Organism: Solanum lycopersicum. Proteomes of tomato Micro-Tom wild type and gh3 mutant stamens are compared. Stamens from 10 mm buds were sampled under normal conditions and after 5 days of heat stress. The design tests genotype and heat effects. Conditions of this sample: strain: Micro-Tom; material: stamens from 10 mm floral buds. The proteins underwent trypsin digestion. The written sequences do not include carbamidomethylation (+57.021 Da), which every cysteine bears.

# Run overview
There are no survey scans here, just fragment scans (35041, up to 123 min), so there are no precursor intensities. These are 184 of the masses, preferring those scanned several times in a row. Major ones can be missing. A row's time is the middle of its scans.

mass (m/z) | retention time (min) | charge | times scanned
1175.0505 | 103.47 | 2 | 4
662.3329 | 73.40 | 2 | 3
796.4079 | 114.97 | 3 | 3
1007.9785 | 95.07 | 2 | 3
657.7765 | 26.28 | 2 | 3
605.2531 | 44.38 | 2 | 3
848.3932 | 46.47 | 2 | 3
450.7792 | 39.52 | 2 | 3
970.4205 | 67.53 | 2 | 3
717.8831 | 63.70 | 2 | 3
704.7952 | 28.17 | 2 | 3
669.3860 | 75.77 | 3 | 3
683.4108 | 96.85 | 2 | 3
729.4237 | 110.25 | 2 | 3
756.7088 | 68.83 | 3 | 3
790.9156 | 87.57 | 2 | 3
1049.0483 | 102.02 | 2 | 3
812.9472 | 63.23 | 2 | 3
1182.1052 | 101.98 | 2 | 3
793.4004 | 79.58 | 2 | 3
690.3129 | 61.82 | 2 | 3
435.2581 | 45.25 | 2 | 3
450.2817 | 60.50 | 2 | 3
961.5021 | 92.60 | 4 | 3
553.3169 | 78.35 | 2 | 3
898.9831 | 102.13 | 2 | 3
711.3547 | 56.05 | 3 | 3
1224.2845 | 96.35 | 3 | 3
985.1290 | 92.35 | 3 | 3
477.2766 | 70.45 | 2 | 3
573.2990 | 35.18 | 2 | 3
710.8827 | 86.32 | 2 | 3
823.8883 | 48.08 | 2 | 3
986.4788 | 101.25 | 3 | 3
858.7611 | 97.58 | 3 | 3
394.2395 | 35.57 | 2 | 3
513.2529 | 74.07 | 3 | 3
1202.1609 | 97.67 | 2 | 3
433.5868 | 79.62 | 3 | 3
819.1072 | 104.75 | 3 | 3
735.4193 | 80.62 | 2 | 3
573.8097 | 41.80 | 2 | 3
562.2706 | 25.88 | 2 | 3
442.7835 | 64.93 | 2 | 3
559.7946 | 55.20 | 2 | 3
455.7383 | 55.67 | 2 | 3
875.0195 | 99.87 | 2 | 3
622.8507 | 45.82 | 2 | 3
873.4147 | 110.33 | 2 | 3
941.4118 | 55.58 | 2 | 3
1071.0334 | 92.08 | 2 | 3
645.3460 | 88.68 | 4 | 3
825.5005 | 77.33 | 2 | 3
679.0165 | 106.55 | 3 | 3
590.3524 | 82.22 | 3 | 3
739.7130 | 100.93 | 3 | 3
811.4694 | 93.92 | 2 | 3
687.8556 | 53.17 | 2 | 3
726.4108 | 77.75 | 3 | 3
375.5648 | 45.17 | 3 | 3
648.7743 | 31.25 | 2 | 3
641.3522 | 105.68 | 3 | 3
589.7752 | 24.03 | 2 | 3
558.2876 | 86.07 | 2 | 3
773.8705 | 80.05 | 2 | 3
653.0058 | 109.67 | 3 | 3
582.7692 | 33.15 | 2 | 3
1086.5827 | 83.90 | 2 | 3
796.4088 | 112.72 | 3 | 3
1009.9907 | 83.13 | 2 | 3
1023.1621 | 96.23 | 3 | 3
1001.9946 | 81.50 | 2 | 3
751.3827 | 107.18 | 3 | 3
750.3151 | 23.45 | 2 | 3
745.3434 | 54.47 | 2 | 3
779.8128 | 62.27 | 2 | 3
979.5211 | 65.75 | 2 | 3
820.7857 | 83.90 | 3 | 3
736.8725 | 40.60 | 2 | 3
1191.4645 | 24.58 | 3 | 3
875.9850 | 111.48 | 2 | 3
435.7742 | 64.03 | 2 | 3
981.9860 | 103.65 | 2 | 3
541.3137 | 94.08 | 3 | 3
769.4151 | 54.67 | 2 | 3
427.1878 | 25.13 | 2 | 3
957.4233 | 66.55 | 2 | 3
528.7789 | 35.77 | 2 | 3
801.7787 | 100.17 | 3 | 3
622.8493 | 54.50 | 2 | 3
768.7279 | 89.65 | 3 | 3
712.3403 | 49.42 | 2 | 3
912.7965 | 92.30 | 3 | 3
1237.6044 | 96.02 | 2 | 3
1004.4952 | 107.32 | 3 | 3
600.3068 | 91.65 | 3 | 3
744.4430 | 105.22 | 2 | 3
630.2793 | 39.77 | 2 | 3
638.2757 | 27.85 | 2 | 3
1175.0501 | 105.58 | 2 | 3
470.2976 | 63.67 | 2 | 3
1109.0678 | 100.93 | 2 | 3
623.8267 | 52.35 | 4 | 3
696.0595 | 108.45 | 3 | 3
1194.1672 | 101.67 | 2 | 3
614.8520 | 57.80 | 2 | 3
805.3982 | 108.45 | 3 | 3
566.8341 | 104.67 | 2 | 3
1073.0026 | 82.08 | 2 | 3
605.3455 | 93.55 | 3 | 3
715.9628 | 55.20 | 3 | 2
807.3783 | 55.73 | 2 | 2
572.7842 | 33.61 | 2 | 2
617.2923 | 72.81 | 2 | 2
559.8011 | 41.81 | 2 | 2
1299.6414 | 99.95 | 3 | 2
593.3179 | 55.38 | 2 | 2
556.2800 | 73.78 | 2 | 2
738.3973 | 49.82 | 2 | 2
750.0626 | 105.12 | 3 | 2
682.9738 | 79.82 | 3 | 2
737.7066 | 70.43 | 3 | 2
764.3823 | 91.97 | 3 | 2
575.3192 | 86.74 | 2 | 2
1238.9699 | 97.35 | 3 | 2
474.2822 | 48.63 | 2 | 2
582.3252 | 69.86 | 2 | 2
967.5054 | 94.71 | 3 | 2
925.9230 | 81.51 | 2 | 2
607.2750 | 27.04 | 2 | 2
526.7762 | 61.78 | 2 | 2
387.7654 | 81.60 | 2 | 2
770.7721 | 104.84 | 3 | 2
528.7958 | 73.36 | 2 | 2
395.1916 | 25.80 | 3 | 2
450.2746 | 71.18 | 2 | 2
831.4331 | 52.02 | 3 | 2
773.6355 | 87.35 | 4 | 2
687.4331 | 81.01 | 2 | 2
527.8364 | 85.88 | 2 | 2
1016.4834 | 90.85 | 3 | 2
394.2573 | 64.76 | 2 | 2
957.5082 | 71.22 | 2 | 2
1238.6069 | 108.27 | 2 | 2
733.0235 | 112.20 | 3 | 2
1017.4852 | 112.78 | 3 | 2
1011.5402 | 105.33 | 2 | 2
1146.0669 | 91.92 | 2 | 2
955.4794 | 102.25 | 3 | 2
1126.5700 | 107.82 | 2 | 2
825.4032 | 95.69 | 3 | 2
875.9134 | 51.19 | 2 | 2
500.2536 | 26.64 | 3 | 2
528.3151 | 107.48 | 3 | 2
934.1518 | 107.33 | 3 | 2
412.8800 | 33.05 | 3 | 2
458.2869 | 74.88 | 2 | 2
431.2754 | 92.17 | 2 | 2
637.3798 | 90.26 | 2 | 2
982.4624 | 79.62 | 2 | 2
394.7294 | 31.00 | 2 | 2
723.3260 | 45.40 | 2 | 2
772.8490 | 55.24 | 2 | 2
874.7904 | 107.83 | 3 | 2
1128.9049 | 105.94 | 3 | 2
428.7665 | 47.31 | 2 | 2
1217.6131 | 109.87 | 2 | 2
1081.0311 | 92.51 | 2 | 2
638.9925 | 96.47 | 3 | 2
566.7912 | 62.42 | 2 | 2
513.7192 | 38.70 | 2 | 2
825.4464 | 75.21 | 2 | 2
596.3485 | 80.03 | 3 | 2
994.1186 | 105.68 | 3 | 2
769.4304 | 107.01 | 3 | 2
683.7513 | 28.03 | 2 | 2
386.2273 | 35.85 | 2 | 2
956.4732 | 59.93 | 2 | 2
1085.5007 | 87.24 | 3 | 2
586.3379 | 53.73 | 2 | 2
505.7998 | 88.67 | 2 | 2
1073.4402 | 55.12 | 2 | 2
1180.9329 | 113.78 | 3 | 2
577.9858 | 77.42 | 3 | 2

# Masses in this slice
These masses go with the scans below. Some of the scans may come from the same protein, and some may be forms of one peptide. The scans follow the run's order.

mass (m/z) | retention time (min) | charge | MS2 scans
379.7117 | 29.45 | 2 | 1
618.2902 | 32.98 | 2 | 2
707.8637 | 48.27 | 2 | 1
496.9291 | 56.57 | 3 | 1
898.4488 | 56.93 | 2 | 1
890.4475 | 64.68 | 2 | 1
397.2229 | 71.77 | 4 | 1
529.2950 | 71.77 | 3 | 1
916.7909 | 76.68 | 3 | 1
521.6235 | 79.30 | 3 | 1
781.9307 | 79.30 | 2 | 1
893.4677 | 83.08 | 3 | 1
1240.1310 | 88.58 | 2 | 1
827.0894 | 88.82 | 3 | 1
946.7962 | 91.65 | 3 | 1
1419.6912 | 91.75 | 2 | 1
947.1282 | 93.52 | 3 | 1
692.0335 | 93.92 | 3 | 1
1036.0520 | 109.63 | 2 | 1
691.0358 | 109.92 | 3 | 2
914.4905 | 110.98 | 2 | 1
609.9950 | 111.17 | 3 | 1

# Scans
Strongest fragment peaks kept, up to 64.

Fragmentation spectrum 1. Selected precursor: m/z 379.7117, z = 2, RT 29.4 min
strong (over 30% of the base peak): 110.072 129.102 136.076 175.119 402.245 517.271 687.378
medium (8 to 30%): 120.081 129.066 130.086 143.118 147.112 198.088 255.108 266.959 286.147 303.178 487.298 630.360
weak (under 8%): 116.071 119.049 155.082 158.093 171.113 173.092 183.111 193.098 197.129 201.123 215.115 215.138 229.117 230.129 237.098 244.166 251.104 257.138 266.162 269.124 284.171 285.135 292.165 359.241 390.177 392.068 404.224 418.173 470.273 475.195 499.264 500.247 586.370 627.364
Sequence: AGLDVQR (99%)
Assignments: 129.066 b2, 143.118 int. GL-28, 158.093 y1-17, 171.113 int. GL, 175.119 y1, 201.123 int. LD-28, 229.117 int. LD, 303.178 y2, 402.245 y3, 499.264 y4-18, 500.247 y4-17, 517.271 y4, 630.360 y5, 687.378 y6

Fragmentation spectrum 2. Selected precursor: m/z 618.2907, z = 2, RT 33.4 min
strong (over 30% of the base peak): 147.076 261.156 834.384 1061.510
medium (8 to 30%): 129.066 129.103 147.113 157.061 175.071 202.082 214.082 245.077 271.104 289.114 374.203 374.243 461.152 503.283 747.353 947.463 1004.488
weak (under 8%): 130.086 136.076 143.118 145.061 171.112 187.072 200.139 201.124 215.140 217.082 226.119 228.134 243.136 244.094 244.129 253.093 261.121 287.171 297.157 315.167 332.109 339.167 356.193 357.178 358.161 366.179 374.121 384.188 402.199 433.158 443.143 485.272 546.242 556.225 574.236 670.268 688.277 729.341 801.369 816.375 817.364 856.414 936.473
Sequence: SSGGLSEDEINK (99%)
Assignments: 129.103 y1-18, 130.086 y1-17, 143.118 int. GL-28, 145.061 int. SG, 147.076 a2, 147.113 y1, 157.061 b2-18, 171.112 int. GL, 175.071 b2, 200.139 int. IN-28, 201.124 int. LS, 202.082 int. SGG, 214.082 b3-18, 215.140 int. EI-28, 217.082 int. SE, 228.134 int. IN, 243.136 int. EI, 244.129 y2-17, 245.077 int. ED, 261.121 a4, 261.156 y2, 271.104 b4-18, 289.114 b4, 315.167 int. SGGL, 332.109 int. SED, 339.167 int. EIN-18, 357.178 int. EIN, 358.161 int. DEI, 374.121 int. EDE, 374.203 a5, 374.243 y3, 384.188 b5-18, 402.199 b5, 461.152 int. SEDE, 485.272 y4-18, 503.283 y4, 729.341 y6-18, 747.353 y6, 816.375 y7-18, 817.364 y7-17, 834.384 y7, 947.463 y8, 1004.488 y9, 1061.510 y10

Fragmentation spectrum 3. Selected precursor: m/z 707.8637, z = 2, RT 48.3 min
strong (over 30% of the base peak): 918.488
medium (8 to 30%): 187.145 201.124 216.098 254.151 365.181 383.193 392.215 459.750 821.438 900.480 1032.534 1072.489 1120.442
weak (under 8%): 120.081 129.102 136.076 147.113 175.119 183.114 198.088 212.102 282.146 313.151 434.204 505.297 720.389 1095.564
Sequence: (-17.03)-QAVTNPTNTLSGTK (99%)
Assignments: 129.102 y1-18, 147.113 y1, 183.114 int. VT-18, 198.088 int. TN-18, 201.124 int. VT, 212.102 int. NP, 216.098 int. TN, 254.151 a3, 282.146 b3, 313.151 int. TNP, 365.181 b4-18, 383.193 b4, 392.215 y4, 459.750 y9^2+, 505.297 y5, 720.389 y7, 821.438 y8, 900.480 y9-18, 918.488 y9, 1032.534 y10

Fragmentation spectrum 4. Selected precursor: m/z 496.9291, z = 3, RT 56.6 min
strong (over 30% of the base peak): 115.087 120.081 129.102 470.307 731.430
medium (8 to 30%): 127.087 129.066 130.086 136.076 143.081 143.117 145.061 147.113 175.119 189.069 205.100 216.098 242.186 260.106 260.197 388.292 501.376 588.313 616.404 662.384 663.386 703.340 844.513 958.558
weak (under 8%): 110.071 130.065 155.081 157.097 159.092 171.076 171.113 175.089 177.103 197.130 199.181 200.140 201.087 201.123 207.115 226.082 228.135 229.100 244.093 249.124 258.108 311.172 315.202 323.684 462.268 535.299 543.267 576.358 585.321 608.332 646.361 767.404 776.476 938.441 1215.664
Sequence: AAMGAENIDDIKLK (99%)
Assignments: 115.087 a2, 129.102 y1-18, 130.086 y1-17, 143.081 b2, 147.113 y1, 242.186 y2-18, 258.108 int. GAE, 260.106 int. AMG, 260.197 y2, 388.292 y3, 501.376 y4, 535.299 y9-18^2+, 608.332 y11^2+, 616.404 y5, 731.430 y6, 844.513 y7, 958.558 y8, 1215.664 y11

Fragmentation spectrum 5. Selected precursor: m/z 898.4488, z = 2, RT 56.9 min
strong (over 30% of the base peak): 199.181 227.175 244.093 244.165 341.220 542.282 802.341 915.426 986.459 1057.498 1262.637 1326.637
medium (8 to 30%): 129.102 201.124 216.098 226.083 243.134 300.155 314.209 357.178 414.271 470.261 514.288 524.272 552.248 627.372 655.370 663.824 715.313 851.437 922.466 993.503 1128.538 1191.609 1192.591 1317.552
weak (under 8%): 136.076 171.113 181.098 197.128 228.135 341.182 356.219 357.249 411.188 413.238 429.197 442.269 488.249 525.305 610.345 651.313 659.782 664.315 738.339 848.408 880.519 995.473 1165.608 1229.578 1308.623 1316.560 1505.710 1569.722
Sequence: IINEPTAAALSYGM(+15.99)NSK (99%)
Assignments: 129.102 y1-18, 136.076 imm Y, 199.181 a2, 201.124 int. LS, 216.098 int. NE-28, 226.083 int. NE-18, 227.175 b2, 228.135 int. IN, 244.093 int. NE, 341.182 int. PTAA, 341.220 b3, 357.178 int. INE, 442.269 a4, 470.261 b4, 488.249 y5-64, 525.305 int. PTAAAL, 552.248 y5, 651.313 y6-64, 663.824 y13^2+, 715.313 y6, 738.339 y7-64, 802.341 y7, 915.426 y8, 922.466 y9-64, 986.459 y9, 993.503 y10-64, 1057.498 y10, 1128.538 y11, 1229.578 y12, 1262.637 y13-64, 1308.623 y13-18, 1326.637 y13, 1569.722 y15

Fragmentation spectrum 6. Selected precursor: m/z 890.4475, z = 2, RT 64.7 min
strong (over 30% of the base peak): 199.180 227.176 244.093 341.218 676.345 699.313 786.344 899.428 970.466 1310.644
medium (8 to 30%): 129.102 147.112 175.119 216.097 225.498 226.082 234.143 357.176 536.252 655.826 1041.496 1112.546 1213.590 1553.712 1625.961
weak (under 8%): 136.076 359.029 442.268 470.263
Against scan 5, the neutral mass is about 16.00 Da lighter. The peaks in common include that scan's b2, b3 and b4. Moved by the same mass: that scan's y5 to 536.252, y6 to 699.313, y7 to 786.344, y8 to 899.428, y9 to 970.466.
Sequence: IINEPTAAALSYGMNSK (99%)
Assignments: 129.102 y1-18, 136.076 imm Y, 147.112 y1, 199.180 a2, 216.097 int. NE-28, 226.082 int. NE-18, 227.176 b2, 234.143 y2, 244.093 int. NE, 341.218 b3, 357.176 int. INE, 442.268 a4, 470.263 b4, 536.252 y5, 655.826 y13^2+, 699.313 y6, 786.344 y7, 899.428 y8, 970.466 y9, 1041.496 y10, 1112.546 y11, 1213.590 y12, 1310.644 y13, 1553.712 y15

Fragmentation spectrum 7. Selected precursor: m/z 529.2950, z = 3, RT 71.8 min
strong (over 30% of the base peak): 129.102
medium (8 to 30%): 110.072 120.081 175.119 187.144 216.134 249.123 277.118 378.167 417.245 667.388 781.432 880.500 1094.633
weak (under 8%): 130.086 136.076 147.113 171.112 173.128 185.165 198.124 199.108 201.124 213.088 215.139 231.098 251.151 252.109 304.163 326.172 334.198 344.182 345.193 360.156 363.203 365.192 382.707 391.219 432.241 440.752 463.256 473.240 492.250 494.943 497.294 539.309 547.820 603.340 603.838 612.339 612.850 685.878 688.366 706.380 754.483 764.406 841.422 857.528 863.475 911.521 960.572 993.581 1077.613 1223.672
Sequence: SKFETLVNHLIER (99%)
Assignments: 110.072 imm H, 120.081 imm F, 175.119 y1, 187.144 int. TL-28, 198.124 b2-18, 199.108 b2-17, 213.088 int. ET-18, 215.139 int. TL, 216.134 b2, 231.098 int. ET, 249.123 int. FE-28, 251.151 int. HL, 252.109 int. NH, 277.118 int. FE, 304.163 y2, 326.172 int. ETL-18, 334.198 y5^2+, 344.182 int. ETL, 345.193 b3-18, 360.156 int. FET-18, 363.203 b3, 365.192 int. NHL, 378.167 int. FET, 382.707 y6-17^2+, 391.219 y6^2+, 417.245 y3, 432.241 y7-17^2+, 440.752 y7^2+, 492.250 b4, 497.294 y8^2+, 539.309 y9-17^2+, 547.820 y9^2+, 603.340 y10-18^2+, 603.838 y10-18^2+ M+1, 612.339 y10^2+, 667.388 y5, 685.878 y11^2+, 688.366 b6-18, 706.380 b6, 764.406 y6-17, 781.432 y6, 863.475 y7-17, 880.500 y7, 993.581 y8, 1077.613 y9-17, 1094.633 y9, 1223.672 y10

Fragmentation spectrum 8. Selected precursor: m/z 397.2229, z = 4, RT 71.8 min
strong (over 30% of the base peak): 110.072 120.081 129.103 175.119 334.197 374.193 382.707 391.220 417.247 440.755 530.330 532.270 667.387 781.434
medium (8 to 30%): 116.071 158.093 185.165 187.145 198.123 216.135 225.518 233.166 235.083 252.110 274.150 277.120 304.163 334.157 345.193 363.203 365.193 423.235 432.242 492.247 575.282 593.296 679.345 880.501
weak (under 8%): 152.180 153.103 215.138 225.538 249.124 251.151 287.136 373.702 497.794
Same neutral mass as scan 7, at another charge and at about the same time. Recurring here: scan 7's y2, y3, y5, y5^2+, y6, y6^2+, y7 and y7^2+.
Sequence: SKFETLVNHLIER (99%)
Assignments: 110.072 imm H, 120.081 imm F, 158.093 y1-17, 175.119 y1, 187.145 int. TL-28, 198.123 b2-18, 215.138 int. TL, 216.135 b2, 249.124 int. FE-28, 251.151 int. HL, 252.110 int. NH, 277.120 int. FE, 287.136 y2-17, 304.163 y2, 334.197 y5^2+, 345.193 b3-18, 363.203 b3, 365.193 int. NHL, 382.707 y6-17^2+, 391.220 y6^2+, 417.247 y3, 432.242 y7-17^2+, 440.755 y7^2+, 492.247 b4, 530.330 y4, 575.282 b5-18, 593.296 b5, 667.387 y5, 781.434 y6, 880.501 y7

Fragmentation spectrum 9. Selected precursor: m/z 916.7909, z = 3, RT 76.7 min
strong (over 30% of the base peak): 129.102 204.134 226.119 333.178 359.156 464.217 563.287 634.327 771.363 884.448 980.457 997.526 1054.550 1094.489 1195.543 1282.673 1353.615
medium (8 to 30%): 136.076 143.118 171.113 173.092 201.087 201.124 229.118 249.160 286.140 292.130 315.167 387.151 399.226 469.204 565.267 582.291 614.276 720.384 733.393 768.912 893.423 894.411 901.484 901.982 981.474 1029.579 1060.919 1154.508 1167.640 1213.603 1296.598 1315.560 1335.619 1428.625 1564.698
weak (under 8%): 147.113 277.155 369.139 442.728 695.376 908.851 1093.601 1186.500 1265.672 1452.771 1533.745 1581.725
Sequence: SSKPAGNEIIGIDLGTTNSCVAVMEGK (99%)
Assignments: 129.102 y1-18, 143.118 int. IG-28, 147.113 y1, 171.113 int. IG, 201.124 int. ID-28, 204.134 y2, 226.119 int. PAG, 229.118 int. ID, 286.140 b3-17, 315.167 y3-18, 333.178 y3, 399.226 int. IGID, 442.728 b9^2+, 464.217 y4, 469.204 int. PAGNE, 563.287 y5, 582.291 int. PAGNEI, 634.327 y6, 733.393 y7, 771.363 b8, 884.448 b9, 893.423 y8, 980.457 y9, 997.526 b10, 1054.550 b11, 1094.489 y10, 1167.640 b12, 1195.543 y11, 1282.673 b13, 1296.598 y12, 1335.619 y13-18, 1353.615 y13, 1452.771 b15, 1564.698 y15-17, 1581.725 y15

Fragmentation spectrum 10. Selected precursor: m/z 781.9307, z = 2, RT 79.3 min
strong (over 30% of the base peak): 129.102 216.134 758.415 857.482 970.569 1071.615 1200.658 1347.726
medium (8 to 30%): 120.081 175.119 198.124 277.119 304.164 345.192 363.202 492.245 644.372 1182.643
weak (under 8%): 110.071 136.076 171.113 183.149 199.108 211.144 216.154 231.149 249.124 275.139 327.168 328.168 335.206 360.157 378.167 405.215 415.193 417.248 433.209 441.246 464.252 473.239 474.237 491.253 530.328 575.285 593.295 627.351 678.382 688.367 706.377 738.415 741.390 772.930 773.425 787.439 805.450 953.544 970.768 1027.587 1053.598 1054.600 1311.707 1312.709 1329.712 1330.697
Sequence: SKFETLVNNLIER (99%)
Assignments: 120.081 imm F, 175.119 y1, 198.124 b2-18, 199.108 b2-17, 216.134 b2, 249.124 int. FE-28, 277.119 int. FE, 304.164 y2, 335.206 a3, 345.192 b3-18, 360.157 int. FET-18, 363.202 b3, 378.167 int. FET, 405.215 int. KFE, 417.248 y3, 441.246 int. LVNN, 464.252 a4, 474.237 b4-18, 491.253 int. FETL, 492.245 b4, 530.328 y4, 575.285 b5-18, 593.295 b5, 627.351 y5-17, 644.372 y5, 678.382 a6, 688.367 b6-18, 706.377 b6, 738.415 y12^2+, 741.390 y6-17, 758.415 y6, 772.930 prec-18^2+, 773.425 prec-18^2+ M+1, 787.439 b7-18, 805.450 b7, 857.482 y7, 953.544 y8-17, 970.569 y8, 1053.598 y9-18, 1054.600 y9-18 M+1, 1071.615 y9, 1182.643 y10-18, 1200.658 y10, 1329.712 y11-18, 1330.697 y11-17, 1347.726 y11

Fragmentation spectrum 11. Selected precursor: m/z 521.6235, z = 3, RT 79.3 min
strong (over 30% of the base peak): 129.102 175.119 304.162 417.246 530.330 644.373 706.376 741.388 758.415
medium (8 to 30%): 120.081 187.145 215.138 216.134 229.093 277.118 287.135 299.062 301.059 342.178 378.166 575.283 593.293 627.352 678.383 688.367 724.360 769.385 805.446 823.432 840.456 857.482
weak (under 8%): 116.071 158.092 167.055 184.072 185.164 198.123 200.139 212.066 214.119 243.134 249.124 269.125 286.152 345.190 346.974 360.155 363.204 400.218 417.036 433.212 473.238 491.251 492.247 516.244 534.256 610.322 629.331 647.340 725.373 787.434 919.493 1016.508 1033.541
Same neutral mass as scan 10, in a different charge state and at about the same time. Shared peaks include scan 10's b7, y1, y2, y3, y4, y5, y6 and y7.
Sequence: SKFETLVNNLIER (98%)
Assignments: 120.081 imm F, 158.092 y1-17, 175.119 y1, 187.145 int. TL-28, 198.123 b2-18, 214.119 int. VN, 215.138 int. TL, 216.134 b2, 229.093 int. NN, 243.134 int. IE, 249.124 int. FE-28, 277.118 int. FE, 286.152 y2-18, 287.135 y2-17, 304.162 y2, 342.178 int. NNL, 345.190 b3-18, 360.155 int. FET-18, 363.204 b3, 378.166 int. FET, 400.218 y3-17, 417.246 y3, 491.251 int. FETL, 492.247 b4, 530.330 y4, 575.283 b5-18, 593.293 b5, 627.352 y5-17, 644.373 y5, 678.383 a6, 688.367 b6-18, 706.376 b6, 741.388 y6-17, 758.415 y6, 787.434 b7-18, 805.446 b7, 840.456 y7-17, 857.482 y7, 919.493 b8, 1016.508 b9-17

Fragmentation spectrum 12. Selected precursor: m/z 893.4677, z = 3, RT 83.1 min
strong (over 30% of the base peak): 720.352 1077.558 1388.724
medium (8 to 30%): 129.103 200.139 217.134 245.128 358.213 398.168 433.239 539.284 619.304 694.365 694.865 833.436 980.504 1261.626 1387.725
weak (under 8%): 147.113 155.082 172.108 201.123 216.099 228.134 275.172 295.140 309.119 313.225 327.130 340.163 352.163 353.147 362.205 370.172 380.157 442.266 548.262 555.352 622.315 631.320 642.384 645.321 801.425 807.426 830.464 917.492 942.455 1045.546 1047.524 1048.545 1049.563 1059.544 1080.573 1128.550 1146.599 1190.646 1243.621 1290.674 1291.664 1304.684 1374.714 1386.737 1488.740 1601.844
Sequence: AKIELSSTSQTDINLPFITADASGAK (99%)
Assignments: 129.103 y1-18, 147.113 y1, 200.139 b2, 201.123 y2-17, 216.099 int. SQ, 217.134 int. PF-28, 228.134 int. IN, 245.128 int. PF, 275.172 y3, 313.225 b3, 352.163 y8-17^2+, 358.213 int. LPF, 362.205 y4, 433.239 y5, 442.266 b4, 539.284 y11^2+, 548.262 y6, 555.352 b5, 619.304 y7, 622.315 b12-18^2+, 631.320 b12^2+, 642.384 b6, 645.321 int. PFITAD, 720.352 y8, 801.425 b15^2+, 830.464 b8, 833.436 y9, 917.492 b9, 980.504 y10, 1045.546 b10, 1059.544 y11-18, 1077.558 y11, 1146.599 b11, 1190.646 y12, 1243.621 b12-18, 1261.626 b12, 1304.684 y13, 1374.714 b13, 1488.740 b14, 1601.844 b15

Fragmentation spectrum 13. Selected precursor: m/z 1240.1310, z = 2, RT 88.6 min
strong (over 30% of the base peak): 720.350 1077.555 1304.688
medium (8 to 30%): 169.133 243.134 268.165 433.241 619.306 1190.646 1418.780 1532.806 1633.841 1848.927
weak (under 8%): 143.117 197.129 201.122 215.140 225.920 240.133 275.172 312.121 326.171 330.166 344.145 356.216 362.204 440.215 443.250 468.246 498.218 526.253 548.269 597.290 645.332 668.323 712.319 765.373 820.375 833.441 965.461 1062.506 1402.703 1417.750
Relative to scan 12, this peptide measures about 199.13 Da lighter. Shared peaks include scan 12's y5, y6, y7, y8, y9, y11, y12 and y13. Moved by the same mass: that scan's b4 to 243.134 (b2 here), b5 to 356.216 (b3 here), b6 to 443.250 (b4 here), b12 to 1062.506 (b10 here), b15 to 1402.703 (b13 here).
Sequence: IELSSTSQTDINLPFITADASGAK (99%)
Assignments: 201.122 y2-17, 215.140 a2, 243.134 b2, 275.172 y3, 330.166 int. ELS, 356.216 b3, 362.204 y4, 433.241 y5, 443.250 b4, 548.269 y6, 619.306 y7, 720.350 y8, 833.441 y9, 1062.506 b10, 1077.555 y11, 1190.646 y12, 1304.688 y13, 1402.703 b13, 1417.750 y14, 1532.806 y15, 1633.841 y16, 1848.927 y18

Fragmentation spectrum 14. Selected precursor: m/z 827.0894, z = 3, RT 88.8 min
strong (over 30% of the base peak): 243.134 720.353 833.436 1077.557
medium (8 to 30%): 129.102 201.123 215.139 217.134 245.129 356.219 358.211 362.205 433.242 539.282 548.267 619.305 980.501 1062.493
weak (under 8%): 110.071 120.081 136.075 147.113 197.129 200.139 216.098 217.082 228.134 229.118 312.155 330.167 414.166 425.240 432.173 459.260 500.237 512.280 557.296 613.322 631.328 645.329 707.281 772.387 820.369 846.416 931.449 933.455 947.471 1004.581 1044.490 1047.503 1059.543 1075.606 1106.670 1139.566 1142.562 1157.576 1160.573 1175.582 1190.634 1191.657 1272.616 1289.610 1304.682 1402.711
Same neutral mass as scan 13, at another charge and at about the same time. Shared peaks include scan 13's y5, y6, y7, y8, y9, y11, y12 and y13.
Sequence: IELSSTSQTDINLPFITADASGAK (99%)
Assignments: 120.081 imm F, 129.102 y1-18, 147.113 y1, 200.139 y2-18, 201.123 y2-17, 215.139 a2, 216.098 int. SQ, 217.082 int. TD, 217.134 int. PF-28, 228.134 int. IN, 229.118 int. DI, 243.134 b2, 245.129 int. PF, 312.155 int. ELS-18, 330.167 int. ELS, 356.219 b3, 358.211 int. LPF, 362.205 y4, 425.240 b4-18, 432.173 int. SQTD, 433.242 y5, 459.260 int. PFIT, 539.282 y11^2+, 548.267 y6, 613.322 b6-18, 619.305 y7, 631.328 b6, 720.353 y8, 833.436 y9, 846.416 b8, 947.471 b9, 980.501 y10, 1044.490 b10-18, 1059.543 y11-18, 1062.493 b10, 1077.557 y11, 1157.576 b11-18, 1175.582 b11, 1190.634 y12, 1289.610 b12, 1304.682 y13, 1402.711 b13

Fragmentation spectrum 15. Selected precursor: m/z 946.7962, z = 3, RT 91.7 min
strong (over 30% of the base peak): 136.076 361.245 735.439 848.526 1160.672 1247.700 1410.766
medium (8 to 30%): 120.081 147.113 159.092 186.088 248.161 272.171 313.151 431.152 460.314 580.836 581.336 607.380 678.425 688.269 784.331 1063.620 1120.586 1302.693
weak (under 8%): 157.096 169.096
Sequence: GSNGDAWLEANGQQYSPSQIGAFVLTK (99%)
Assignments: 120.081 imm F, 136.076 imm Y, 147.113 y1, 159.092 imm W, 186.088 int. AN, 248.161 y2, 313.151 int. PSQ, 361.245 y3, 431.152 b5, 460.314 y4, 580.836 y11^2+, 607.380 y5, 678.425 y6, 688.269 b7, 735.439 y7, 784.331 b8-17, 848.526 y8, 1063.620 y10, 1160.672 y11, 1247.700 y12, 1410.766 y13

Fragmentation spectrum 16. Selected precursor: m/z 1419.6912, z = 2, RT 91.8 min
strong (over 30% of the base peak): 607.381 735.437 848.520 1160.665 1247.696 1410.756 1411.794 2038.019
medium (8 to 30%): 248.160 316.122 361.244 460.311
The same neutral mass as scan 15, at another charge and at about the same time. Recurring here: that scan's y3, y4, y5, y7, y8, y11, y12 and y13.
Sequence: GSNGDAWLEANGQQYSPSQIGAFVLTK (90%)
Assignments: 248.160 y2, 316.122 b4, 361.244 y3, 460.311 y4, 607.381 y5, 735.437 y7, 848.520 y8, 1160.665 y11, 1247.696 y12, 1410.756 y13, 2038.019 y19

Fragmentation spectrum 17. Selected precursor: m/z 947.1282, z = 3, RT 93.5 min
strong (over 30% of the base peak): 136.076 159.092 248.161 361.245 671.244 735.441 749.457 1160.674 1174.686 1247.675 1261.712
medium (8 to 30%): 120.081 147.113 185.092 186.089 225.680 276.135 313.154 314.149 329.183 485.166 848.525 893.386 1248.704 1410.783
Sequence: GSNGDAWLEANGQQYSPSQIGAFVLTK picked at isotope +1 (60%); alternatively GSN(+0.98)GDAWLEANGQQYSPSQIGAFVLTK (10%); alternatively GSNGDAWLEAN(+0.98)GQQYSPSQIGAFVLTK (5%)
A deamidated peptide is hard to tell from a heavier isotope of the unmodified one.
Assignments, taking the likeliest candidate: 120.081 imm F, 136.076 imm Y, 147.113 y1, 159.092 imm W, 185.092 int. SP, 186.089 int. AN, 248.161 y2, 276.135 int. GAF, 313.154 int. PSQ, 314.149 int. GQQ, 329.183 int. SQI, 361.245 y3, 485.166 b6-17, 671.244 b7-17, 735.441 y7, 848.525 y8, 1160.674 y11

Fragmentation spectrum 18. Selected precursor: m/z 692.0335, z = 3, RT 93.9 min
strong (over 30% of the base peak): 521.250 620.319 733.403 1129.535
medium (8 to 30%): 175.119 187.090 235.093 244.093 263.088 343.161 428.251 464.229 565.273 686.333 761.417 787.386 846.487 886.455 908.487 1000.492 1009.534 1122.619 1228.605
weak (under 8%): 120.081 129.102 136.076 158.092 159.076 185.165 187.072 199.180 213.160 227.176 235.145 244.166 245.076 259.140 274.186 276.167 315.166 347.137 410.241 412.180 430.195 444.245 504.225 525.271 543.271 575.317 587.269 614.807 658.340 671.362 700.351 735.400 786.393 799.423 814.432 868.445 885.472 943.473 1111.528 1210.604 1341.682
Sequence: DAGVSLKDVDEVLLVGGMTR (99%)
Assignments: 158.092 y1-17, 159.076 a2, 175.119 y1, 185.165 int. VL-28, 187.072 b2, 199.180 int. LL-28, 213.160 int. VL, 227.176 int. LL, 244.093 b3, 245.076 int. DE, 259.140 y2-17, 276.167 y2, 315.166 a4, 343.161 b4, 347.137 int. GGMT, 412.180 b5-18, 430.195 b5, 444.245 int. SLKD, 464.229 y4, 504.225 y5-17, 521.250 y5, 525.271 b6-18, 565.273 b11^2+, 614.807 b12^2+, 620.319 y6, 733.403 y7, 786.393 b8, 814.432 y15-17^2+, 846.487 y8, 868.445 b9-17, 885.472 b9, 1000.492 b10, 1111.528 b11-18, 1129.535 b11, 1210.604 b12-18, 1228.605 b12, 1341.682 b13

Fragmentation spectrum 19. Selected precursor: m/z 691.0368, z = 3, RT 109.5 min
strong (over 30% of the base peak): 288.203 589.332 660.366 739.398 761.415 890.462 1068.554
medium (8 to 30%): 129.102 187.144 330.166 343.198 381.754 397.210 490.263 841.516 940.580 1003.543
Sequence: DKVPAEVVTEIETAVSDLR (98%)
Assignments: 288.203 y2, 330.166 int. VTE, 343.198 b3, 397.210 int. VPAE, 490.263 y4, 589.332 y5, 660.366 y6, 739.398 b7, 761.415 y7, 890.462 y8, 1003.543 y9, 1068.554 b10

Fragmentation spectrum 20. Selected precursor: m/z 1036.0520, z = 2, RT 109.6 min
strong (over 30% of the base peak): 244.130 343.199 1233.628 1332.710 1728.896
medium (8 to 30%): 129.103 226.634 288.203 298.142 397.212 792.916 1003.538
Same neutral mass as scan 19, at another charge and at about the same time. Recurring here: that scan's b3, y2 and y9.
Sequence: DKVPAEVVTEIETAVSDLR (90%)
Assignments: 244.130 b2, 288.203 y2, 298.142 int. PAE, 343.199 b3, 397.212 int. VPAE, 1003.538 y9, 1233.628 y11, 1332.710 y12, 1728.896 y16

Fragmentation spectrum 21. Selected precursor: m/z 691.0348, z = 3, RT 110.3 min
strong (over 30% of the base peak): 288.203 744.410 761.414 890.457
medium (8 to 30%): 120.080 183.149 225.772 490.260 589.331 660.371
The same precursor as scan 19. Recurring here: that scan's y2, y4, y5, y6, y7 and y8.
Sequence: DKVPAEVVTEIETAVSDLR (90%)
Assignments: 288.203 y2, 490.260 y4, 589.331 y5, 660.371 y6, 761.414 y7, 890.457 y8

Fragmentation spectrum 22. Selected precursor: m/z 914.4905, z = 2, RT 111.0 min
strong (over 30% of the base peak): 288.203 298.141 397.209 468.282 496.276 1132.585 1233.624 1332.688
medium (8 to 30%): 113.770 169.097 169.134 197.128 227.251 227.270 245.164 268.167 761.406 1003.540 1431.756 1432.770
Relative to scan 19, this peptide measures about 243.12 Da lighter. Shared peaks include that scan's y2, y7 and y9. Moved by the same mass: scan 19's b7 to 496.276 (b5 here).
Sequence: VPAEVVTEIETAVSDLR (99%)
Assignments: 169.097 int. PA, 169.134 a2, 197.128 b2, 268.167 b3, 288.203 y2, 298.141 int. PAE, 397.209 b4, 468.282 a5, 496.276 b5, 761.406 y7, 1003.540 y9, 1132.585 y10, 1233.624 y11, 1332.688 y12, 1431.756 y13, 1432.770 y13 M+1

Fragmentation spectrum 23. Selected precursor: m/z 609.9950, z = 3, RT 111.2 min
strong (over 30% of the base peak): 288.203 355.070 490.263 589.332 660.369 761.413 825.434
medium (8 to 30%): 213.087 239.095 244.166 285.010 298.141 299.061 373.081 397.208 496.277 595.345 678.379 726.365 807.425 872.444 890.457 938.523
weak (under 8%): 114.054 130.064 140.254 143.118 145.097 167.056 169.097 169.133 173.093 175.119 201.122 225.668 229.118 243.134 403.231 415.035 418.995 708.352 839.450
The same neutral mass as scan 22, in a different charge state and at about the same time. Shared peaks include scan 22's b4, b5, y2 and y7.
Sequence: VPAEVVTEIETAVSDLR (99%)
Assignments: 145.097 int. TA-28, 169.097 int. PA, 169.133 a2, 173.093 int. TA, 175.119 y1, 201.122 int. VT, 229.118 int. EV, 243.134 int. EI, 288.203 y2, 298.141 int. PAE, 397.208 b4, 403.231 y3, 490.263 y4, 496.277 b5, 589.332 y5, 595.345 b6, 660.369 y6, 678.379 b7-18, 761.413 y7, 807.425 b8-18, 825.434 b8, 872.444 y8-18, 890.457 y8, 938.523 b9

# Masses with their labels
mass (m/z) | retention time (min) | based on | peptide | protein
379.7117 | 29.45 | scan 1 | AGLDVQR | Heat shock 70 kDa protein, mitochondrial (A0A3Q7ERM5)
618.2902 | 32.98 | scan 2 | SSGGLSEDEINK | a variant or close relative of Heat shock 70 kDa protein, mitochondrial (A0A3Q7ERM5)
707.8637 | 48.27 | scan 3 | (-17.03)-QAVTNPTNTLSGTK | Heat shock 70 kDa protein, mitochondrial (A0A3Q7ERM5)
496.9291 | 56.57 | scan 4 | AAMGAENIDDIKLK | a variant or close relative of Heat shock 70 kDa protein, mitochondrial (A0A3Q7ERM5)
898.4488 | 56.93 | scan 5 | IINEPTAAALSYGM(+15.99)NSK | Heat shock 70 kDa protein, mitochondrial (A0A3Q7ERM5)
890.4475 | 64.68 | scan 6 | IINEPTAAALSYGMNSK | Heat shock 70 kDa protein, mitochondrial (A0A3Q7ERM5)
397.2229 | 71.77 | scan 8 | SKFETLVNHLIER | a variant or close relative of Heat shock 70 kDa protein, mitochondrial (A0A3Q7ERM5)
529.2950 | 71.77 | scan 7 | SKFETLVNHLIER | a variant or close relative of Heat shock 70 kDa protein, mitochondrial (A0A3Q7ERM5)
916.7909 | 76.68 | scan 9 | SSKPAGNEIIGIDLGTTNSCVAVMEGK | Heat shock 70 kDa protein, mitochondrial (A0A3Q7ERM5)
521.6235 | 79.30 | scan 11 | SKFETLVNNLIER | Heat shock 70 kDa protein, mitochondrial (A0A3Q7ERM5)
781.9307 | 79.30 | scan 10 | SKFETLVNNLIER | Heat shock 70 kDa protein, mitochondrial (A0A3Q7ERM5)
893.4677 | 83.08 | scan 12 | AKIELSSTSQTDINLPFITADASGAK | Heat shock 70 kDa protein, mitochondrial (A0A3Q7ERM5)
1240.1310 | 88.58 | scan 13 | IELSSTSQTDINLPFITADASGAK | Heat shock 70 kDa protein, mitochondrial (A0A3Q7ERM5)
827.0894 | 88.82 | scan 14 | IELSSTSQTDINLPFITADASGAK | Heat shock 70 kDa protein, mitochondrial (A0A3Q7ERM5)
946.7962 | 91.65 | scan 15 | GSNGDAWLEANGQQYSPSQIGAFVLTK | a variant or close relative of Heat shock 70 kDa protein, mitochondrial (A0A3Q7ERM5)
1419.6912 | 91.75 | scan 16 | GSNGDAWLEANGQQYSPSQIGAFVLTK | a variant or close relative of Heat shock 70 kDa protein, mitochondrial (A0A3Q7ERM5)
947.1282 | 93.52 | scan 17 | GSNGDAWLEANGQQYSPSQIGAFVLTK picked at isotope +1 (uncertain) | a variant or close relative of Heat shock 70 kDa protein, mitochondrial (A0A3Q7ERM5), if the peptide is right
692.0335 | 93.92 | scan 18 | DAGVSLKDVDEVLLVGGMTR | Heat shock 70 kDa protein, mitochondrial (A0A3Q7ERM5)
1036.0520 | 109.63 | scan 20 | DKVPAEVVTEIETAVSDLR | a variant or close relative of Heat shock 70 kDa protein, mitochondrial (A0A3Q7ERM5)
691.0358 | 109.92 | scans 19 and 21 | DKVPAEVVTEIETAVSDLR | a variant or close relative of Heat shock 70 kDa protein, mitochondrial (A0A3Q7ERM5)
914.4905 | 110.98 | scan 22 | VPAEVVTEIETAVSDLR | a variant or close relative of Heat shock 70 kDa protein, mitochondrial (A0A3Q7ERM5)
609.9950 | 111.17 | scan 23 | VPAEVVTEIETAVSDLR | a variant or close relative of Heat shock 70 kDa protein, mitochondrial (A0A3Q7ERM5)

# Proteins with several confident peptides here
- Scans 1, 2, 3, 4, 5, 6, 7, 8, 9, 10, 11, 12, 13, 14, 15, 16, 18, 19, 20, 21, 22 and 23: 14 peptides of Heat shock 70 kDa protein, mitochondrial (LOC101267273, A0A3Q7ERM5) or of its close relatives. Scan 17 may belong here too.